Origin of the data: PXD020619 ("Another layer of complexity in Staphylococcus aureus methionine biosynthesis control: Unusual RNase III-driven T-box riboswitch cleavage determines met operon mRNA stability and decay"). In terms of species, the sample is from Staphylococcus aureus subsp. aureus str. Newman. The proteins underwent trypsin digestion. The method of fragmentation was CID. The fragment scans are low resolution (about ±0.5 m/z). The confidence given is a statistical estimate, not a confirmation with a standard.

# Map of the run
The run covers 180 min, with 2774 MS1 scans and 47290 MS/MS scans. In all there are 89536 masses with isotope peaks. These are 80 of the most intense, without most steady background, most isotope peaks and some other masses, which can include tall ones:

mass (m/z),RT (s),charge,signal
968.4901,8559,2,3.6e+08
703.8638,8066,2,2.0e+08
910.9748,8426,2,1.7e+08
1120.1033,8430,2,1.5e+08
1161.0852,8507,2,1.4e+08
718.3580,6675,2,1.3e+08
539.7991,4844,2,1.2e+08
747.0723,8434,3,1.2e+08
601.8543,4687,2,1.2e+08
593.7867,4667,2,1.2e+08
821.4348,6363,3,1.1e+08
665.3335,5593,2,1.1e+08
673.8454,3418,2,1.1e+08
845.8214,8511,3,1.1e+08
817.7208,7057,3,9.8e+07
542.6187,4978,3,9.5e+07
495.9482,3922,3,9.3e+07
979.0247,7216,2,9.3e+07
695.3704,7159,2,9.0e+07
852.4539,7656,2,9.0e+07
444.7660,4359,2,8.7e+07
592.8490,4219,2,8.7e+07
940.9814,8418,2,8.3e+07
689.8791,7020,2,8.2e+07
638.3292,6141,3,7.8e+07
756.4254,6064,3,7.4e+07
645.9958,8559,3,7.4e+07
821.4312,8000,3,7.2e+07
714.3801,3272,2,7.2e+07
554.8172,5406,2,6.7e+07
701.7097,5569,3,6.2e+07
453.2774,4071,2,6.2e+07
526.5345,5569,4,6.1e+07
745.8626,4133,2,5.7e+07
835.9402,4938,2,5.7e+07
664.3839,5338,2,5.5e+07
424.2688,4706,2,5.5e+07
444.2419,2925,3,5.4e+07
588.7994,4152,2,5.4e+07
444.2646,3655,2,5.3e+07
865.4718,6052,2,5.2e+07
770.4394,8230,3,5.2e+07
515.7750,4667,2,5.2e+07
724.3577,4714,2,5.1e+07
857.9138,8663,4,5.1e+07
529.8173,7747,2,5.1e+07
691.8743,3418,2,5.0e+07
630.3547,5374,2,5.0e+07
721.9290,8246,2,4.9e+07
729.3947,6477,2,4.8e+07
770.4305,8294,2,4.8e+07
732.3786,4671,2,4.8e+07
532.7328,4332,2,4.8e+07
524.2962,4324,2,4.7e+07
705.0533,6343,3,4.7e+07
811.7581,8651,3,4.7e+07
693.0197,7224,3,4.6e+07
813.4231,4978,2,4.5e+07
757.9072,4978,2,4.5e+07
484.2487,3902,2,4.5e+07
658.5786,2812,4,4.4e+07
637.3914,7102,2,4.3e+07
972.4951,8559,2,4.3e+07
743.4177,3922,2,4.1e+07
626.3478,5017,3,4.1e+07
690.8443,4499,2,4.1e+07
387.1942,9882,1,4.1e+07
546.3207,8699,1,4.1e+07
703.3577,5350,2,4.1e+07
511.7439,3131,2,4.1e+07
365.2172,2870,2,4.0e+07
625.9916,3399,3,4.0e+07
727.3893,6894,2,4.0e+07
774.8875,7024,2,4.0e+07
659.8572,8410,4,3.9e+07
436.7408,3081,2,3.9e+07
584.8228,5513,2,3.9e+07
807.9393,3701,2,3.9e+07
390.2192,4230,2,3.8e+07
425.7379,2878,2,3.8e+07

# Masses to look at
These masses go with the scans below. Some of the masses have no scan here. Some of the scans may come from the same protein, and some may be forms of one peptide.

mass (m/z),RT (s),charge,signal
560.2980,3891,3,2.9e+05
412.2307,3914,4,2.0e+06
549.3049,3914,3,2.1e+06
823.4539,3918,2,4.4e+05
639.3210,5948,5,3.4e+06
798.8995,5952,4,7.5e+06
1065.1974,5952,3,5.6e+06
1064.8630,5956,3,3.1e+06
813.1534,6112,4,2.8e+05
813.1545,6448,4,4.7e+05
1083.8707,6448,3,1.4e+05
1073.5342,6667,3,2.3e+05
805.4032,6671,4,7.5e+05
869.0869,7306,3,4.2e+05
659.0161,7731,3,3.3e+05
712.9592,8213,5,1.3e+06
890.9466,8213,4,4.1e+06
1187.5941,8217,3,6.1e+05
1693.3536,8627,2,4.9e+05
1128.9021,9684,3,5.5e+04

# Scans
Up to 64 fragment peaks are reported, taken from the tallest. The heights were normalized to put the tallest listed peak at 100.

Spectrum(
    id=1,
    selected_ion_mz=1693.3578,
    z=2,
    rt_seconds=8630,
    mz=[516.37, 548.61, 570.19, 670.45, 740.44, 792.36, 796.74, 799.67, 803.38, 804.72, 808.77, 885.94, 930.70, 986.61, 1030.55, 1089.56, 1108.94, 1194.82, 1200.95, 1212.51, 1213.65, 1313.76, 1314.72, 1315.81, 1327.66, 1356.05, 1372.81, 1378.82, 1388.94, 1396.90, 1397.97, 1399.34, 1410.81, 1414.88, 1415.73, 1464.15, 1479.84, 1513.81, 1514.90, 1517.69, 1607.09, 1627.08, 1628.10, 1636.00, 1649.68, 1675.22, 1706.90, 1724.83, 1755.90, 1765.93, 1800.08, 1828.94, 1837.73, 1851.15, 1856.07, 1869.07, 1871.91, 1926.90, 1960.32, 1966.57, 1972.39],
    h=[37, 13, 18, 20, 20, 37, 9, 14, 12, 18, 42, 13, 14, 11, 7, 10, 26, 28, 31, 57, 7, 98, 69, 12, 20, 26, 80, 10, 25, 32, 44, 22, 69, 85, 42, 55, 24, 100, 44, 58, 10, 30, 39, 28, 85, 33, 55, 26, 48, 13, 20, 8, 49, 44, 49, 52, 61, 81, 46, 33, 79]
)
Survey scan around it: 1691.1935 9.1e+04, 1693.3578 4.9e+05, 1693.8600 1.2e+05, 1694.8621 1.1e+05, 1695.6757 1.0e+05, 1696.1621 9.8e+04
Fragment annotation: 1212.51 -> y11, 1313.76 -> y12, 1414.88 -> y13, 1513.81 -> y14, 1627.08 -> y15, 1755.90 -> y16, 1869.07 -> y17, 792.36 -> b7, 1388.94 -> b13, 1871.91 -> b17, 740.44 -> y7-H2O, 986.61 -> b9-H2O, 1213.65 -> y11 isotope, 1314.72 -> y12 isotope, 1415.73 -> y13 isotope, 1514.90 -> y14 isotope
Leading candidate: FGSGWAWLVVNNGQLEIVTTPNQDNPLTEGK selected as M+1 (75%) / FGSGWAWLVVNN[Deamidated]GQLEIVTTPNQDNPLTEGK (10%)
Protein: Superoxide dismutase [Mn/Fe] 1 (sodA, P0A0J1)

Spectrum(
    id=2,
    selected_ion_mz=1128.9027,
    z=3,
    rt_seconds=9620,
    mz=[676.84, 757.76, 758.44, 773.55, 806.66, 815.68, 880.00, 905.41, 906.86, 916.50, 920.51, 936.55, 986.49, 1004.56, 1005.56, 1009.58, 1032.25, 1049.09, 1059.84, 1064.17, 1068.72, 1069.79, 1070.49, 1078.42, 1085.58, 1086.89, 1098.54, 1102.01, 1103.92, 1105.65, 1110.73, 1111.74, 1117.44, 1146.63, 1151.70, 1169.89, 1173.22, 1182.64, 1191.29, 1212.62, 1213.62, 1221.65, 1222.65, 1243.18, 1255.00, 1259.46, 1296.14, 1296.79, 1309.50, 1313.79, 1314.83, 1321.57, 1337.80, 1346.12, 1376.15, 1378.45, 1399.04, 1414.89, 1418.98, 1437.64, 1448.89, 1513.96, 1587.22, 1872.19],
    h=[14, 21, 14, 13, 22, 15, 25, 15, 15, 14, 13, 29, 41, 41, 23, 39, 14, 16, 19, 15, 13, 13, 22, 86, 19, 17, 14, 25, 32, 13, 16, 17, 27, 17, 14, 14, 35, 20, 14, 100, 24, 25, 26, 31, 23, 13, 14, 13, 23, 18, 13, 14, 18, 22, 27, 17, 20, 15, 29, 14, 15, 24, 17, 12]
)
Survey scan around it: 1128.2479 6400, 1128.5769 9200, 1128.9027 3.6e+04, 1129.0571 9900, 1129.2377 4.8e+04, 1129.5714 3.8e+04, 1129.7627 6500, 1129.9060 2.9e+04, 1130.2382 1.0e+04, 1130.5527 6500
Fragment annotation: 758.44 -> y7, 1212.62 -> y11, 1313.79 -> y12, 1414.89 -> y13, 1513.96 -> y14, 1191.29 -> y22++, 905.41 -> b8, 1004.56 -> b9, 1103.92 -> b10, 815.68 -> b15++, 880.00 -> b16++, 1872.19 -> b17, 936.55 -> b17++, 986.49 -> b18++, 1098.54 -> y10-NH3, 1085.58 -> b10-H2O, 806.66 -> b15-H2O++, 1078.42 -> b20-H2O++, 1005.56 -> b9 isotope, 1213.62 -> y11 isotope, 1314.83 -> y12 isotope
Leading candidate: FGSGWAWLVVNNGQLEIVTTPNQDNPLTEGK (75%) / FGSGWAWLVVNNGQLEIVTTPNQDNPITEGK (10%)
Protein: Superoxide dismutase [Mn/Fe] 1 (sodA, P0A0J1)

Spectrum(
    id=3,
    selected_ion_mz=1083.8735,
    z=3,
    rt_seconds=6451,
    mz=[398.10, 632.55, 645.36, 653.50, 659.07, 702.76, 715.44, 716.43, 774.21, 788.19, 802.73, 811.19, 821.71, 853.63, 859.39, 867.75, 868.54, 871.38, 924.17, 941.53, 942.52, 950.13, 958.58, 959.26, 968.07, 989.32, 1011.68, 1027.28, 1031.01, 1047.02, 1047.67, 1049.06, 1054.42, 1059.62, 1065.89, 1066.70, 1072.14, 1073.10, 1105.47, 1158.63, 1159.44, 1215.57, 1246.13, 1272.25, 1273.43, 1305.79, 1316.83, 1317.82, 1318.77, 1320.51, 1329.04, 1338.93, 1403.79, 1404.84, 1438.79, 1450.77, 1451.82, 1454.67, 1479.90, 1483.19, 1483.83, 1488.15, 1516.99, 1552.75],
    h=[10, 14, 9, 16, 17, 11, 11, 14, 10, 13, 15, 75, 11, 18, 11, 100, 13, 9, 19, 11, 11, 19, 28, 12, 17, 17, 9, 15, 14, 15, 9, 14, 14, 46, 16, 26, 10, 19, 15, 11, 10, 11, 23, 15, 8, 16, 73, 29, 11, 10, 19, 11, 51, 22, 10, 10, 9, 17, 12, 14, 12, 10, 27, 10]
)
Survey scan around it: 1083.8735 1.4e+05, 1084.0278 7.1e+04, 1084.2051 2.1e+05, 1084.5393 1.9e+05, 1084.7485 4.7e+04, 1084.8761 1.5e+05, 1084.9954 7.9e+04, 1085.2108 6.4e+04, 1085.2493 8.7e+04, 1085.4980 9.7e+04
Fragment annotation: 632.55 -> y6, 1316.83 -> y12, 659.07 -> y12++, 1403.79 -> y13, 1516.99 -> y14, 1047.02 -> y18++, 1215.57 -> y21++, 1272.25 -> y22++, 1329.04 -> y23++, 1454.67 -> y26++, 1483.19 -> y27++, 989.32 -> y27+++, 1027.28 -> y28+++, 958.58 -> b9, 1158.63 -> b11, 1305.79 -> b12, 653.50 -> b12++, 811.19 -> b14++, 867.75 -> b15++, 924.17 -> b16++, 1073.10 -> b19++, 1488.15 -> b27++, 941.53 -> b9-NH3, 1159.44 -> b11 isotope, 1317.82 -> y12 isotope, 1404.84 -> y13 isotope
Leading candidate: [Carbamidomethyl]-NNGGGHLNHSLFWELLSPNSEEKGTVVEK (45%) / NNGGGH[Carbamidomethyl]LNHSLFWELLSPNSEEKGTVVEK (15%)
Protein: Superoxide dismutase [Mn/Fe] 1 (sodA, P0A0J1), if the peptide is right

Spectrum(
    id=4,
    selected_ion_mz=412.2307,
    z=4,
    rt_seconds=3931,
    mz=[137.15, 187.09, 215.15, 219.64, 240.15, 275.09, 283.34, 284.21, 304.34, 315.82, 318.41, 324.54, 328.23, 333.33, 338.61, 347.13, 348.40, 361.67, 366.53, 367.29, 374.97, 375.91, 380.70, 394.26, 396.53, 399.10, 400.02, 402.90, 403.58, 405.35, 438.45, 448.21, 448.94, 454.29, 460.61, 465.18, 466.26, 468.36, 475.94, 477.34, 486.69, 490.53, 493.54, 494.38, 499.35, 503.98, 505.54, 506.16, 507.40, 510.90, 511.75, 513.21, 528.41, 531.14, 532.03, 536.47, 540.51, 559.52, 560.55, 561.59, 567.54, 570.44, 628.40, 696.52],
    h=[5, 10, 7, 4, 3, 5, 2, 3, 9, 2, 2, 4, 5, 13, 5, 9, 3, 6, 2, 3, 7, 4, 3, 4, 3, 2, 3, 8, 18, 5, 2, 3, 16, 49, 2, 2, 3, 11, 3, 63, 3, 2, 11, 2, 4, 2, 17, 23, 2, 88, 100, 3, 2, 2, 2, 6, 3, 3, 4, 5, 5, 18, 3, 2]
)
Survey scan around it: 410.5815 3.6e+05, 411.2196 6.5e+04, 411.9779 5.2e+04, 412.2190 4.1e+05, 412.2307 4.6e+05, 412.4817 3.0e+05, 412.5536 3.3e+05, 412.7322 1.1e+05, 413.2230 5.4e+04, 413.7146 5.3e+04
Fragment annotation: 438.45 -> y3, 696.52 -> y5, 448.94 -> y7++, 477.34 -> y8++, 570.44 -> y9++, 511.75 -> y12+++, 347.13 -> b5++, 468.36 -> y8-H2O++
Leading candidate: IK[Label:13C(6)15N(2)]EQWGSLEEFK[Label:13C(6)15N(2)]K[Label:13C(6)15N(2)] (99%)
Protein: Superoxide dismutase [Mn/Fe] 1 (sodA, P0A0J1)

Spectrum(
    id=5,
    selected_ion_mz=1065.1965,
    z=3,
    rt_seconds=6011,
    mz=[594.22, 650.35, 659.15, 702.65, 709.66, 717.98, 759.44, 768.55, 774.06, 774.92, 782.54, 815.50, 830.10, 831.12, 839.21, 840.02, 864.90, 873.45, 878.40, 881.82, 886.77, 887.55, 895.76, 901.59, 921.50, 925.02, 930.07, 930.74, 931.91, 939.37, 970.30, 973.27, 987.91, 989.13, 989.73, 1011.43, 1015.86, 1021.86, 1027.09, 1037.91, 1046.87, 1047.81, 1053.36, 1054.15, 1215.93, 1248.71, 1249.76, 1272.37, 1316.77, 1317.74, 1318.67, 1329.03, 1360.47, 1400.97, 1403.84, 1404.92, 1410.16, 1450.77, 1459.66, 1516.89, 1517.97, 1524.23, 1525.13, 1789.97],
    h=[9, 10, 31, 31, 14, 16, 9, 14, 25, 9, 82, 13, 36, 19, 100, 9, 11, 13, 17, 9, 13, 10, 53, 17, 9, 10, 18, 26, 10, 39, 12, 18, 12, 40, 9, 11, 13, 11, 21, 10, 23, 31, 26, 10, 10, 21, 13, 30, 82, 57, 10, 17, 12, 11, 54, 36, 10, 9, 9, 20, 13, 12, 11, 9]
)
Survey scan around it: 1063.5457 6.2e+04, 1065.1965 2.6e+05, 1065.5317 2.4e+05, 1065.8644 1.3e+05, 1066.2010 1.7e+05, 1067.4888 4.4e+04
Fragment annotation: 1316.77 -> y12, 1403.84 -> y13, 702.65 -> y13++, 1516.89 -> y14, 815.50 -> y15++, 973.27 -> y17++, 1046.87 -> y18++, 1272.37 -> y22++, 1329.03 -> y23++, 989.13 -> y27+++, 1027.09 -> y28+++, 650.35 -> b7, 901.59 -> b9, 1248.71 -> b12, 717.98 -> b13++, 782.54 -> b14++, 839.21 -> b15++, 1789.97 -> b16, 895.76 -> b16++, 939.37 -> b17++, 987.91 -> b18++, 1360.47 -> b25++, 1410.16 -> b26++, 1459.66 -> b27++, 1524.23 -> b28++, 830.10 -> b15-H2O++, 930.07 -> b17-H2O++, 1400.97 -> b26-H2O++, 659.15 -> y12++ or b18+++, 1249.76 -> b12 isotope, 1317.74 -> y12 isotope, 1404.92 -> y13 isotope, 1517.97 -> y14 isotope
Leading candidate: NNGGGHLNHSLFWELLSPNSEEKGTVVEK selected as M+1 (45%) / NNGGGHLNHSLFWELLSPN[Deamidated]SEEKGTVVEK (15%) / NN[Deamidated]GGGHLNHSLFWELLSPNSEEKGTVVEK (10%) / NNGGGHLN[Deamidated]HSLFWELLSPNSEEKGTVVEK (5%)
Protein: Superoxide dismutase [Mn/Fe] 1 (sodA, P0A0J1), if the peptide is right

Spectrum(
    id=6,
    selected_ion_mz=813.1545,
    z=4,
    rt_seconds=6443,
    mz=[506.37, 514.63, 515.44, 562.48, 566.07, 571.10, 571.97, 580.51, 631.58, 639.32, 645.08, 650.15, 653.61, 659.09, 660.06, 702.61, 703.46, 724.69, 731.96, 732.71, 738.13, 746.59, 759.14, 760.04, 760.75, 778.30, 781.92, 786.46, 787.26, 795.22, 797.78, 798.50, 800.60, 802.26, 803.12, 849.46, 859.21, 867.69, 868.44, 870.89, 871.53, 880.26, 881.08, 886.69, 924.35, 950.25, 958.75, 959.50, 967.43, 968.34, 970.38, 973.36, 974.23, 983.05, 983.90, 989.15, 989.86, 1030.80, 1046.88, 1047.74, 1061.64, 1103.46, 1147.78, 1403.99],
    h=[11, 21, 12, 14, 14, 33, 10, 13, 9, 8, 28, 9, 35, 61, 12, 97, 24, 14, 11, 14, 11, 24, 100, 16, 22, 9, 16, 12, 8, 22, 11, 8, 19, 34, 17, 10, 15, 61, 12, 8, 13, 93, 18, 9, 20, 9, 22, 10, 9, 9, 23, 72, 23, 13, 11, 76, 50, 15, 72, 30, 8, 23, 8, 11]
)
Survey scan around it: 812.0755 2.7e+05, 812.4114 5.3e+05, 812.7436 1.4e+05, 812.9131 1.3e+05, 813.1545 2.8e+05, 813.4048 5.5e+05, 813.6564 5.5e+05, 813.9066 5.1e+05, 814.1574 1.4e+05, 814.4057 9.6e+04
Fragment annotation: 659.09 -> y12++, 702.61 -> y13++, 759.14 -> y14++, 880.26 -> y16++, 973.36 -> y17++, 1046.88 -> y18++, 1103.46 -> y19++, 989.15 -> y26+++, 653.61 -> b12++, 746.59 -> b13++, 924.35 -> b16++, 967.43 -> b17++, 870.89 -> y16-H2O++, 867.69 -> b15++ or y22+++
Leading candidate: NNGGGHLNH[Carbamidomethyl]SLFWELLSPNSEEKGTVVEK (15%) / [Carbamidomethyl]-NNGGGHLNHSLFWELLSPNSEEKGTVVEK (15%) / NNGGGH[Carbamidomethyl]LNHSLFWELLSPNSEEKGTVVEK (10%)
Protein: Superoxide dismutase [Mn/Fe] 1 (sodA, P0A0J1), if the peptide is right

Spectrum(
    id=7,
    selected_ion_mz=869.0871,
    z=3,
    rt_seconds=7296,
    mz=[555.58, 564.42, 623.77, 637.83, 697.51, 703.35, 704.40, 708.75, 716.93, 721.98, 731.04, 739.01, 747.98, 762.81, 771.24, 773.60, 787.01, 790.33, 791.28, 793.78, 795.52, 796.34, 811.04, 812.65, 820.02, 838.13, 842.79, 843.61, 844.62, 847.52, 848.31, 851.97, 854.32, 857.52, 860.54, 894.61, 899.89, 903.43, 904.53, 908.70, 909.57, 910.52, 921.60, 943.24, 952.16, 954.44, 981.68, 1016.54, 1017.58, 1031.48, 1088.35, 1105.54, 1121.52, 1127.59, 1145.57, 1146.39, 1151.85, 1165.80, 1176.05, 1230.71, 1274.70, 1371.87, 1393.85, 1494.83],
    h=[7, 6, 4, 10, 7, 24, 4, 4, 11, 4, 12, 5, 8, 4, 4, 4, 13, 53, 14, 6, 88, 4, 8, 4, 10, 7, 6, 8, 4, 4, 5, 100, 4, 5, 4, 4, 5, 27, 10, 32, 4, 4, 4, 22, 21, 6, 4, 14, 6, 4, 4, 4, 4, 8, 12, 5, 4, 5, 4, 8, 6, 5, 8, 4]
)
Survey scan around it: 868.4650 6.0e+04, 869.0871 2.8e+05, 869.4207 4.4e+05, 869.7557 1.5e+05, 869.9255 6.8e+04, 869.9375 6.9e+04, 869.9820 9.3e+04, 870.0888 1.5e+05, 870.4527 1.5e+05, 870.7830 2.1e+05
Fragment annotation: 703.35 -> y6, 903.43 -> y8, 1016.54 -> y9, 1145.57 -> y10, 1176.05 -> y21++, 1274.70 -> b12, 637.83 -> b12++, 795.52 -> b14++, 851.97 -> b15++, 952.16 -> b17++, 943.24 -> b17-H2O++, 731.04 -> b13++ or y12-H2O++, 790.33 -> y7 or b8, 908.70 -> y15++ or b16++, 1127.59 -> b11 or y10-H2O, 704.40 -> y6 isotope, 904.53 -> y8 isotope, 1017.58 -> y9 isotope, 1146.39 -> y10 isotope
Leading candidate: [Delta:H(2)C(2)]-NNGGGHLNHSLFWELLSPNSEEK (70%)
Protein: Superoxide dismutase [Mn/Fe] 1 (sodA, P0A0J1), if the peptide is right

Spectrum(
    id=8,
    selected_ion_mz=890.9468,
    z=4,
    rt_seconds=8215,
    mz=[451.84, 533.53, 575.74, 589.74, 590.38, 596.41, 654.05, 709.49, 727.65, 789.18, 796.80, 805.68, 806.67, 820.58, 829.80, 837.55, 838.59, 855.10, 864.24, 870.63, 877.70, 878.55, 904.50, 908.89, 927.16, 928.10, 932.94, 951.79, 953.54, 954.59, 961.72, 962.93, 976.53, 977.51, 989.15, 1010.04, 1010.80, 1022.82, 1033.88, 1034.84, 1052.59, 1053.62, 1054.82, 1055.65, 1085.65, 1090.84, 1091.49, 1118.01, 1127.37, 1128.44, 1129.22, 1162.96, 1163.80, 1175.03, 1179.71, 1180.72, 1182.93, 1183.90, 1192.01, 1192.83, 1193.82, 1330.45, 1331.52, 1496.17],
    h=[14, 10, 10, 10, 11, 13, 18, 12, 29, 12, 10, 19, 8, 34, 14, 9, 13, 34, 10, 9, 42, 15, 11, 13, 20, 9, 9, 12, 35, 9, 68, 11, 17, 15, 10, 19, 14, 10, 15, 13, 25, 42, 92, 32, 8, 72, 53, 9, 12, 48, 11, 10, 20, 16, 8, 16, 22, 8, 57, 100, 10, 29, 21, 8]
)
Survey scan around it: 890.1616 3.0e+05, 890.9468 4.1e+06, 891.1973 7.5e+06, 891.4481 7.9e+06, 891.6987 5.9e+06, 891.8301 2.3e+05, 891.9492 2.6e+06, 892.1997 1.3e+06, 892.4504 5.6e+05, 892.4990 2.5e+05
Fragment annotation: 596.41 -> y5, 709.49 -> y6, 838.59 -> y7, 953.54 -> y8, 1052.59 -> y9, 1180.72 -> y10, 805.68 -> y13++, 855.10 -> y14++, 904.50 -> y15++, 961.72 -> y16++, 1054.82 -> y17++, 1128.44 -> y18++, 1163.80 -> y19++, 1192.01 -> y20++, 1330.45 -> y22++, 1010.04 -> y25+++, 1090.84 -> y27+++, 451.84 -> b7++, 533.53 -> b8++, 654.05 -> b11++, 727.65 -> b12++, 820.58 -> b13++, 877.70 -> b14++, 927.16 -> b15++, 976.53 -> b16++, 1033.88 -> b17++, 954.59 -> y8 isotope
Leading candidate: YQNKRPDYIGAFWNVVNWEKVDELYNATK (99%)
Protein: Superoxide dismutase [Mn/Fe] 1 (sodA, P0A0J1)

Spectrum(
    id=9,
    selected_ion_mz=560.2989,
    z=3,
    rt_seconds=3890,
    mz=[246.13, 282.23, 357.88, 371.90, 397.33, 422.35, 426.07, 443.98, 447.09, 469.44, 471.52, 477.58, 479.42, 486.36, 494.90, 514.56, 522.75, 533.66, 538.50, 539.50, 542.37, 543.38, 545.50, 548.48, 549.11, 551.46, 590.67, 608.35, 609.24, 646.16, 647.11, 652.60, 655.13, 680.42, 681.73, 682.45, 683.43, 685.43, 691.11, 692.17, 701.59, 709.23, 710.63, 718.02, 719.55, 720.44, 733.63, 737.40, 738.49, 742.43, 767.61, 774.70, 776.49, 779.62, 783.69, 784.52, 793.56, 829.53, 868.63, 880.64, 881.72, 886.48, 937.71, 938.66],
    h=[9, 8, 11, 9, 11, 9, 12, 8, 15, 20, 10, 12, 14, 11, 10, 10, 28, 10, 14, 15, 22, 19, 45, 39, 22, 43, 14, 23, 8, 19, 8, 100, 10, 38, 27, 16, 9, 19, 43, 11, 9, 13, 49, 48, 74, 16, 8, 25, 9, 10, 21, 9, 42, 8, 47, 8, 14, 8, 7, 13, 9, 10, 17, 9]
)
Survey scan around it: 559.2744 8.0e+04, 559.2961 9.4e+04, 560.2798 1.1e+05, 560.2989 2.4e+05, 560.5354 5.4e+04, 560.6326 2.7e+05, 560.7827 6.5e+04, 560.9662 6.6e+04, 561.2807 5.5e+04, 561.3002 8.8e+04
Fragment annotation: 422.35 -> y3, 551.46 -> y4, 680.42 -> y5, 793.56 -> y6, 397.33 -> y6++, 880.64 -> y7, 937.71 -> y8, 469.44 -> y8++, 691.11 -> y11++, 742.43 -> b5, 371.90 -> b5++, 886.48 -> b7, 443.98 -> b7++, 538.50 -> b4-H2O, 868.63 -> b7-H2O, 881.72 -> y7 isotope, 938.66 -> y8 isotope
Leading candidate: [Carbamidomethyl]-IKEQWGSLEEFKK (65%) / IK[Carbamidomethyl]EQWGSLEEFKK (5%)
Protein: Superoxide dismutase [Mn/Fe] 1 (sodA, P0A0J1), if the peptide is right

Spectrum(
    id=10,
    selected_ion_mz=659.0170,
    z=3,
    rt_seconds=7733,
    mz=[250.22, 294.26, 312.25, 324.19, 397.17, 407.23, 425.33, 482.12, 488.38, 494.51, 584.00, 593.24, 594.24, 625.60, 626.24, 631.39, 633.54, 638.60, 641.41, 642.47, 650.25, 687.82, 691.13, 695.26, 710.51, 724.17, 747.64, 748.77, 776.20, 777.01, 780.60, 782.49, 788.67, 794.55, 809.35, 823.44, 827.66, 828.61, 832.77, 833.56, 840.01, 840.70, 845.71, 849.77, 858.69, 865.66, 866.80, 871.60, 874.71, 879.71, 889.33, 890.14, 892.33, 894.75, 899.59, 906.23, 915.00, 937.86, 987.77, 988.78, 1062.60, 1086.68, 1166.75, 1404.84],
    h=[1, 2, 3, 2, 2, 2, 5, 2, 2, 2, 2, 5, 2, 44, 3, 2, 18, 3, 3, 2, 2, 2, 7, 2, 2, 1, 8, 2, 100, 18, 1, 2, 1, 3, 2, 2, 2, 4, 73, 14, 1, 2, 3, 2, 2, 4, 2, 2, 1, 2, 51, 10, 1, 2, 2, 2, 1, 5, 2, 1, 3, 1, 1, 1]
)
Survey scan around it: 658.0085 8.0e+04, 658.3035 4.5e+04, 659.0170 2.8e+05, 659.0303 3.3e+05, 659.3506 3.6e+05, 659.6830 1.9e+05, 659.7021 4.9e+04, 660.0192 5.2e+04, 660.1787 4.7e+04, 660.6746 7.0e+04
Fragment annotation: 584.00 -> y8++, 633.54 -> y9++, 691.13 -> y10++, 747.64 -> y11++, 776.20 -> y12++, 832.77 -> y13++, 889.33 -> y14++, 593.24 -> y14+++, 937.86 -> y15++, 625.60 -> y15+++, 312.25 -> b3, 425.33 -> b4, 710.51 -> b7, 858.69 -> b14++, 407.23 -> b4-H2O
Leading candidate: TPILGLDVWEH[Carbamidomethyl]AYYLK (60%) / TPILGLDVWE[Carbamidomethyl]HAYYLK (15%)
Protein: Superoxide dismutase [Mn/Fe] 1 (sodA, P0A0J1), if the peptide is right

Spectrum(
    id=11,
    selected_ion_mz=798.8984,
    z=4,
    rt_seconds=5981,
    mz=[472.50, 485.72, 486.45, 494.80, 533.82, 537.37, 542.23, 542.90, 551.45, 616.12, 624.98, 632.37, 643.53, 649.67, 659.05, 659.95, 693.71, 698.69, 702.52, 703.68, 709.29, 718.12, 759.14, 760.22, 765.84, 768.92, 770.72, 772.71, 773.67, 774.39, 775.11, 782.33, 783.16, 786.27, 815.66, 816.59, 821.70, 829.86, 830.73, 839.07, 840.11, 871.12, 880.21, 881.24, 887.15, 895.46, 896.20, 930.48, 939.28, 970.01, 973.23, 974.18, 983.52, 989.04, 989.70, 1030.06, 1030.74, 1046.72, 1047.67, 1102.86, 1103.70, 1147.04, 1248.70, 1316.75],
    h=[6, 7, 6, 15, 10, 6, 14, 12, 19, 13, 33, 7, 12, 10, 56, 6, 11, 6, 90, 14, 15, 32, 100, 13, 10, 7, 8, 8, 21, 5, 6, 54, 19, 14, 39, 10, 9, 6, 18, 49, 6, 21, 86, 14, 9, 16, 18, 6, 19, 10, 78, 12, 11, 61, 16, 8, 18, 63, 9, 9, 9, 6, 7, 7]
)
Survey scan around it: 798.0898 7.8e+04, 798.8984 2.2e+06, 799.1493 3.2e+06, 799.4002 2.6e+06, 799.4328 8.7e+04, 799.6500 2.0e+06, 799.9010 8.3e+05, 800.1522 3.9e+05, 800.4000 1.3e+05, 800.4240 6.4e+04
Fragment annotation: 1316.75 -> y12, 702.52 -> y13++, 759.14 -> y14++, 815.66 -> y15++, 880.21 -> y16++, 973.23 -> y17++, 1046.72 -> y18++, 970.01 -> y26+++, 989.04 -> y27+++, 537.37 -> b6, 494.80 -> b10++, 551.45 -> b11++, 1248.70 -> b12, 624.98 -> b12++, 718.12 -> b13++, 782.33 -> b14++, 839.07 -> b15++, 895.46 -> b16++, 939.28 -> b17++, 768.92 -> b21+++, 871.12 -> y16-H2O++, 829.86 -> b15-H2O++, 659.05 -> y12++ or b18+++
Leading candidate: NNGGGHLNHSLFWELLSPNSEEKGTVVEK (99%)
Protein: Superoxide dismutase [Mn/Fe] 1 (sodA, P0A0J1)

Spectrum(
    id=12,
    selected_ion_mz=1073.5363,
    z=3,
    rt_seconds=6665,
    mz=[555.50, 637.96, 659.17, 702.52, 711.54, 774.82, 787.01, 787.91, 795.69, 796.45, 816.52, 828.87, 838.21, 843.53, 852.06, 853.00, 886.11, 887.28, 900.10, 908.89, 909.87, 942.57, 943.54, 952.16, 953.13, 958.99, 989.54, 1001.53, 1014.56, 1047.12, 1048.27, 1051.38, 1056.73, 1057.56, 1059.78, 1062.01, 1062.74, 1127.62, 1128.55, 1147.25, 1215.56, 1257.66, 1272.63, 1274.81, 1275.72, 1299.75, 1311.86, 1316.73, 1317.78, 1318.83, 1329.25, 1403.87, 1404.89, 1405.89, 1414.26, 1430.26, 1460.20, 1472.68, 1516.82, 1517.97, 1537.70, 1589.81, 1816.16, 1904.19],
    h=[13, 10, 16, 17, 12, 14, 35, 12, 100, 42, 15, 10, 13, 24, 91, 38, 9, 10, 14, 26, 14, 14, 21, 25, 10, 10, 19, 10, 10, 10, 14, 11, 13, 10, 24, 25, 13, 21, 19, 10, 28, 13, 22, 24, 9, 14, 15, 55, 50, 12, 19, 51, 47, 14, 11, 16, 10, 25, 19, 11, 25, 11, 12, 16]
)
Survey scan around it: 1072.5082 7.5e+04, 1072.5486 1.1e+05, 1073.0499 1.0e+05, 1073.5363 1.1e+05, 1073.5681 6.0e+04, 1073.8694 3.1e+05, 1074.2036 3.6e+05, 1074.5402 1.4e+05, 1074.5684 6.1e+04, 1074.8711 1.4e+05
Fragment annotation: 1316.73 -> y12, 1403.87 -> y13, 702.52 -> y13++, 1516.82 -> y14, 1215.56 -> y21++, 1272.63 -> y22++, 1014.56 -> b10, 1127.62 -> b11, 1274.81 -> b12, 637.96 -> b12++, 1589.81 -> b14, 795.69 -> b14++, 852.06 -> b15++, 908.89 -> b16++, 952.16 -> b17++, 1472.68 -> b27++, 1299.75 -> y12-NH3, 1257.66 -> b12-NH3, 1275.72 -> b12 isotope, 1317.78 -> y12 isotope, 1404.89 -> y13 isotope, 1517.97 -> y14 isotope
Leading candidate: [Delta:H(2)C(2)]-NNGGGHLNHSLFWELLSPNSEEKGTVVEK (25%)
Protein: Superoxide dismutase [Mn/Fe] 1 (sodA, P0A0J1), if the peptide is right

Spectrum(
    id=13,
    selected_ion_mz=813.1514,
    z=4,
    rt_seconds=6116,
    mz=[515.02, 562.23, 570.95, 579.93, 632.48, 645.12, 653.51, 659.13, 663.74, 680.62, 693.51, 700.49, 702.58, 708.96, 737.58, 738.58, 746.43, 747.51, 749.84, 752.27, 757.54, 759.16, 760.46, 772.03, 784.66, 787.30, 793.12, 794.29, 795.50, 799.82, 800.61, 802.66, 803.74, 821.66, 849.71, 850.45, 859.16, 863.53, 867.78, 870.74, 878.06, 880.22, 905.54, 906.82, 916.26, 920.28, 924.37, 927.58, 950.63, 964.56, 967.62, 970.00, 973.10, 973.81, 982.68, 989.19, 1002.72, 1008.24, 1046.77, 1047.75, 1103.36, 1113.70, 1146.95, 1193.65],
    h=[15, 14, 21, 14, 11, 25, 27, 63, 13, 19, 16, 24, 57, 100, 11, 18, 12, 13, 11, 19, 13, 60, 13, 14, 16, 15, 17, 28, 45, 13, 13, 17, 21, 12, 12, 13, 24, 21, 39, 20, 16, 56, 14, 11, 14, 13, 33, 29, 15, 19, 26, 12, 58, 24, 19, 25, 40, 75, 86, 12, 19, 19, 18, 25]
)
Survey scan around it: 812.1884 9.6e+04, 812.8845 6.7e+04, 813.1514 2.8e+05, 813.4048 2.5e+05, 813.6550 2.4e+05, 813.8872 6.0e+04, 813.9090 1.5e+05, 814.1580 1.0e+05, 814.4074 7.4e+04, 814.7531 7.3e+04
Fragment annotation: no assignments
Leading candidate: unassigned

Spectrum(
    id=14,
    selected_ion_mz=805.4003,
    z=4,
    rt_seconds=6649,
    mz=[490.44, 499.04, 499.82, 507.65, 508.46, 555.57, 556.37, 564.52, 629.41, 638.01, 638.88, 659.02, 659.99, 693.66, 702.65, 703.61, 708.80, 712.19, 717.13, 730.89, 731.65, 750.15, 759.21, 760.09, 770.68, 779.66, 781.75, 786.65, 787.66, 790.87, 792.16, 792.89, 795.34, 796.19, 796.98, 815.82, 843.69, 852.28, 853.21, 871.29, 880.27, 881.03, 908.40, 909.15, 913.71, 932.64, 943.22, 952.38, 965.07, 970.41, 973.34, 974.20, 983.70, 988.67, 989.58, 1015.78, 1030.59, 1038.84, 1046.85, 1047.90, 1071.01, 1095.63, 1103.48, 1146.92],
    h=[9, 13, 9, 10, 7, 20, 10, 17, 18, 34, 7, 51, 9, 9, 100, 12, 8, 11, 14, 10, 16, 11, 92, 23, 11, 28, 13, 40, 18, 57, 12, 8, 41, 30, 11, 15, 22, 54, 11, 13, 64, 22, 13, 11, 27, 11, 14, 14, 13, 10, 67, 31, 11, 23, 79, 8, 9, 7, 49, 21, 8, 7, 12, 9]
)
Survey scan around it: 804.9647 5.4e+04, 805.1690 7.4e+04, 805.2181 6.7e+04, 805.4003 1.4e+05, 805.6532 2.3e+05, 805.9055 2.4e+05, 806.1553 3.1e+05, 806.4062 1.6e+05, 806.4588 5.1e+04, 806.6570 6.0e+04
Fragment annotation: no assignments
Leading candidate: unidentified

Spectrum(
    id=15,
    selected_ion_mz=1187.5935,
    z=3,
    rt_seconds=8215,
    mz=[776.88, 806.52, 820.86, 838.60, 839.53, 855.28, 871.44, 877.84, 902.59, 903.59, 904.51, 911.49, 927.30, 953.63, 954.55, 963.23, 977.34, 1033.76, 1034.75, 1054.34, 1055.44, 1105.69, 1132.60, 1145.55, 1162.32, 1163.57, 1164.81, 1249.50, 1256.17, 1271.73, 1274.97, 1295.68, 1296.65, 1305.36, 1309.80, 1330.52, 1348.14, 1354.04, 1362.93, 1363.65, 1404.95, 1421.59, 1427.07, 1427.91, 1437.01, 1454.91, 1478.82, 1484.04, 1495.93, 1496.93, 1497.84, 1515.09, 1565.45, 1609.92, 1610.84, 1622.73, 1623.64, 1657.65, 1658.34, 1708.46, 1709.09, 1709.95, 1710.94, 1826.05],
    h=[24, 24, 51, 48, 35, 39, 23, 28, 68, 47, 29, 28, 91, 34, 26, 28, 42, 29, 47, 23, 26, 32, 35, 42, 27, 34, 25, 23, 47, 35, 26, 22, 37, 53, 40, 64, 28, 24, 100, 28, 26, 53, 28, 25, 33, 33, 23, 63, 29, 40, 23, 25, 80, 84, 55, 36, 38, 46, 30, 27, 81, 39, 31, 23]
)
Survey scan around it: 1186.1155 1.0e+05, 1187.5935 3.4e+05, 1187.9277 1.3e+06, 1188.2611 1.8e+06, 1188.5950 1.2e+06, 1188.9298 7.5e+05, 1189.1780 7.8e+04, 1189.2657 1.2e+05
Same neutral mass as scan 8, at another charge and at about the same time. The peaks in common include that scan's b14++, b15++, b17++, y7, y8, y14++, y19++ and y22++.
Fragment annotation: 838.60 -> y7, 953.63 -> y8, 1309.80 -> y11, 1495.93 -> y12, 1609.92 -> y13, 1709.09 -> y14, 855.28 -> y14++, 1163.57 -> y19++, 1330.52 -> y22++, 902.59 -> b7, 877.84 -> b14++, 927.30 -> b15++, 1033.76 -> b17++, 1427.07 -> b23++, 1657.65 -> b27++, 1478.82 -> y12-NH3, 1295.68 -> b21-H2O++, 903.59 -> b7 isotope, 954.55 -> y8 isotope, 1610.84 -> y13 isotope, 1709.95 -> y14 isotope
Leading candidate: YQNKRPDYIGAFWNVVNWEKVDELYNATK (90%)
Protein: Superoxide dismutase [Mn/Fe] 1 (sodA, P0A0J1)

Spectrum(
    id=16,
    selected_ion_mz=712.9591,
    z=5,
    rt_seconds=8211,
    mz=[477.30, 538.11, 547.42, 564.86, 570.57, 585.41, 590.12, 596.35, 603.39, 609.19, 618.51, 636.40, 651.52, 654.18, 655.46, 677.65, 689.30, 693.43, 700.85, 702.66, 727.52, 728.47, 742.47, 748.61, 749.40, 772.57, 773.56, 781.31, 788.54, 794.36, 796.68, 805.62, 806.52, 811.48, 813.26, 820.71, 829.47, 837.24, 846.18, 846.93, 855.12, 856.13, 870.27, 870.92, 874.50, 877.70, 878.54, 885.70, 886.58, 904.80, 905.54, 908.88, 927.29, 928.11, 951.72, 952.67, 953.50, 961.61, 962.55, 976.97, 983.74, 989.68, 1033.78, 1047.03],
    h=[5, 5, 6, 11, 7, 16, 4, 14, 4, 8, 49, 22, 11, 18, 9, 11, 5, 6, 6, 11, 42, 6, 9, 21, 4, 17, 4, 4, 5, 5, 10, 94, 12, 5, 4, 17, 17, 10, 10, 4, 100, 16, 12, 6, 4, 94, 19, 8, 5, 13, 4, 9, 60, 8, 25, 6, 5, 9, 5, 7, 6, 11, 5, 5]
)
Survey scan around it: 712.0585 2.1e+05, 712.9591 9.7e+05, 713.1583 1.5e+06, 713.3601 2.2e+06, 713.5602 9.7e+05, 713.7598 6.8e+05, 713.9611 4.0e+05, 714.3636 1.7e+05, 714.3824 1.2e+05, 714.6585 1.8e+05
The same neutral mass as scan 15, at another charge and at about the same time. The peaks in common include scan 15's b14++, b15++ and y14++.
Fragment annotation: 596.35 -> y5, 655.46 -> y11++, 748.61 -> y12++, 805.62 -> y13++, 855.12 -> y14++, 904.80 -> y15++, 961.61 -> y16++, 654.18 -> b11++, 727.52 -> b12++, 820.71 -> b13++, 877.70 -> b14++, 585.41 -> b14+++, 927.29 -> b15++, 651.52 -> b16+++, 837.24 -> b20+++, 870.27 -> b21+++, 618.51 -> b10++ or b15+++
Leading candidate: YQNKRPDYIGAFWNVVNWEKVDELYNATK (99%)
Protein: Superoxide dismutase [Mn/Fe] 1 (sodA, P0A0J1)

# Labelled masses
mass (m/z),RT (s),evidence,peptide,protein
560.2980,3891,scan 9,[Carbamidomethyl]-IKEQWGSLEEFKK (uncertain),"sodA, if the peptide is right"
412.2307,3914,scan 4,IK[Label:13C(6)15N(2)]EQWGSLEEFK[Label:13C(6)15N(2)]K[Label:13C(6)15N(2)],sodA
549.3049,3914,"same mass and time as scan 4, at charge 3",IK[Label:13C(6)15N(2)]EQWGSLEEFK[Label:13C(6)15N(2)]K[Label:13C(6)15N(2)],sodA
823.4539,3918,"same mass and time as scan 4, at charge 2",IK[Label:13C(6)15N(2)]EQWGSLEEFK[Label:13C(6)15N(2)]K[Label:13C(6)15N(2)],sodA
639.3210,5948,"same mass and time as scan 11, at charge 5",NNGGGHLNHSLFWELLSPNSEEKGTVVEK,sodA
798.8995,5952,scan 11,NNGGGHLNHSLFWELLSPNSEEKGTVVEK,sodA
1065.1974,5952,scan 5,NNGGGHLNHSLFWELLSPNSEEKGTVVEK selected as M+1 (only a guess),"sodA, if the peptide is right"
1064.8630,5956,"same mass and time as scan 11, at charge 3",NNGGGHLNHSLFWELLSPNSEEKGTVVEK,sodA
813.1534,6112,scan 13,not assigned,-
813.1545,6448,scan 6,NNGGGHLNH[Carbamidomethyl]SLFWELLSPNSEEKGTVVEK (only a guess),"sodA, if the peptide is right"
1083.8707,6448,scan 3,[Carbamidomethyl]-NNGGGHLNHSLFWELLSPNSEEKGTVVEK (only a guess),"sodA, if the peptide is right"
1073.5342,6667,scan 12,[Delta:H(2)C(2)]-NNGGGHLNHSLFWELLSPNSEEKGTVVEK (only a guess),"sodA, if the peptide is right"
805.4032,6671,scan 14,not assigned,-
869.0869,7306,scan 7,[Delta:H(2)C(2)]-NNGGGHLNHSLFWELLSPNSEEK (uncertain),"sodA, if the peptide is right"
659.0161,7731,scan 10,TPILGLDVWEH[Carbamidomethyl]AYYLK (uncertain),"sodA, if the peptide is right"
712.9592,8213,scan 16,YQNKRPDYIGAFWNVVNWEKVDELYNATK,sodA
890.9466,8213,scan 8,YQNKRPDYIGAFWNVVNWEKVDELYNATK,sodA
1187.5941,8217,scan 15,YQNKRPDYIGAFWNVVNWEKVDELYNATK,sodA
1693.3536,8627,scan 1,FGSGWAWLVVNNGQLEIVTTPNQDNPLTEGK selected as M+1 (uncertain),sodA
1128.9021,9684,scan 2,FGSGWAWLVVNNGQLEIVTTPNQDNPLTEGK (I or L uncertain),sodA

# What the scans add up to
- Scans 1, 2, 4, 8, 11, 15 and 16: 4 peptides of Superoxide dismutase [Mn/Fe] 1 (sodA, P0A0J1). These scans cover residues 73-114, 124-154 and 171-199 of its 199 residues. Scans 3, 5, 6, 7, 9, 10 and 12 may belong here too.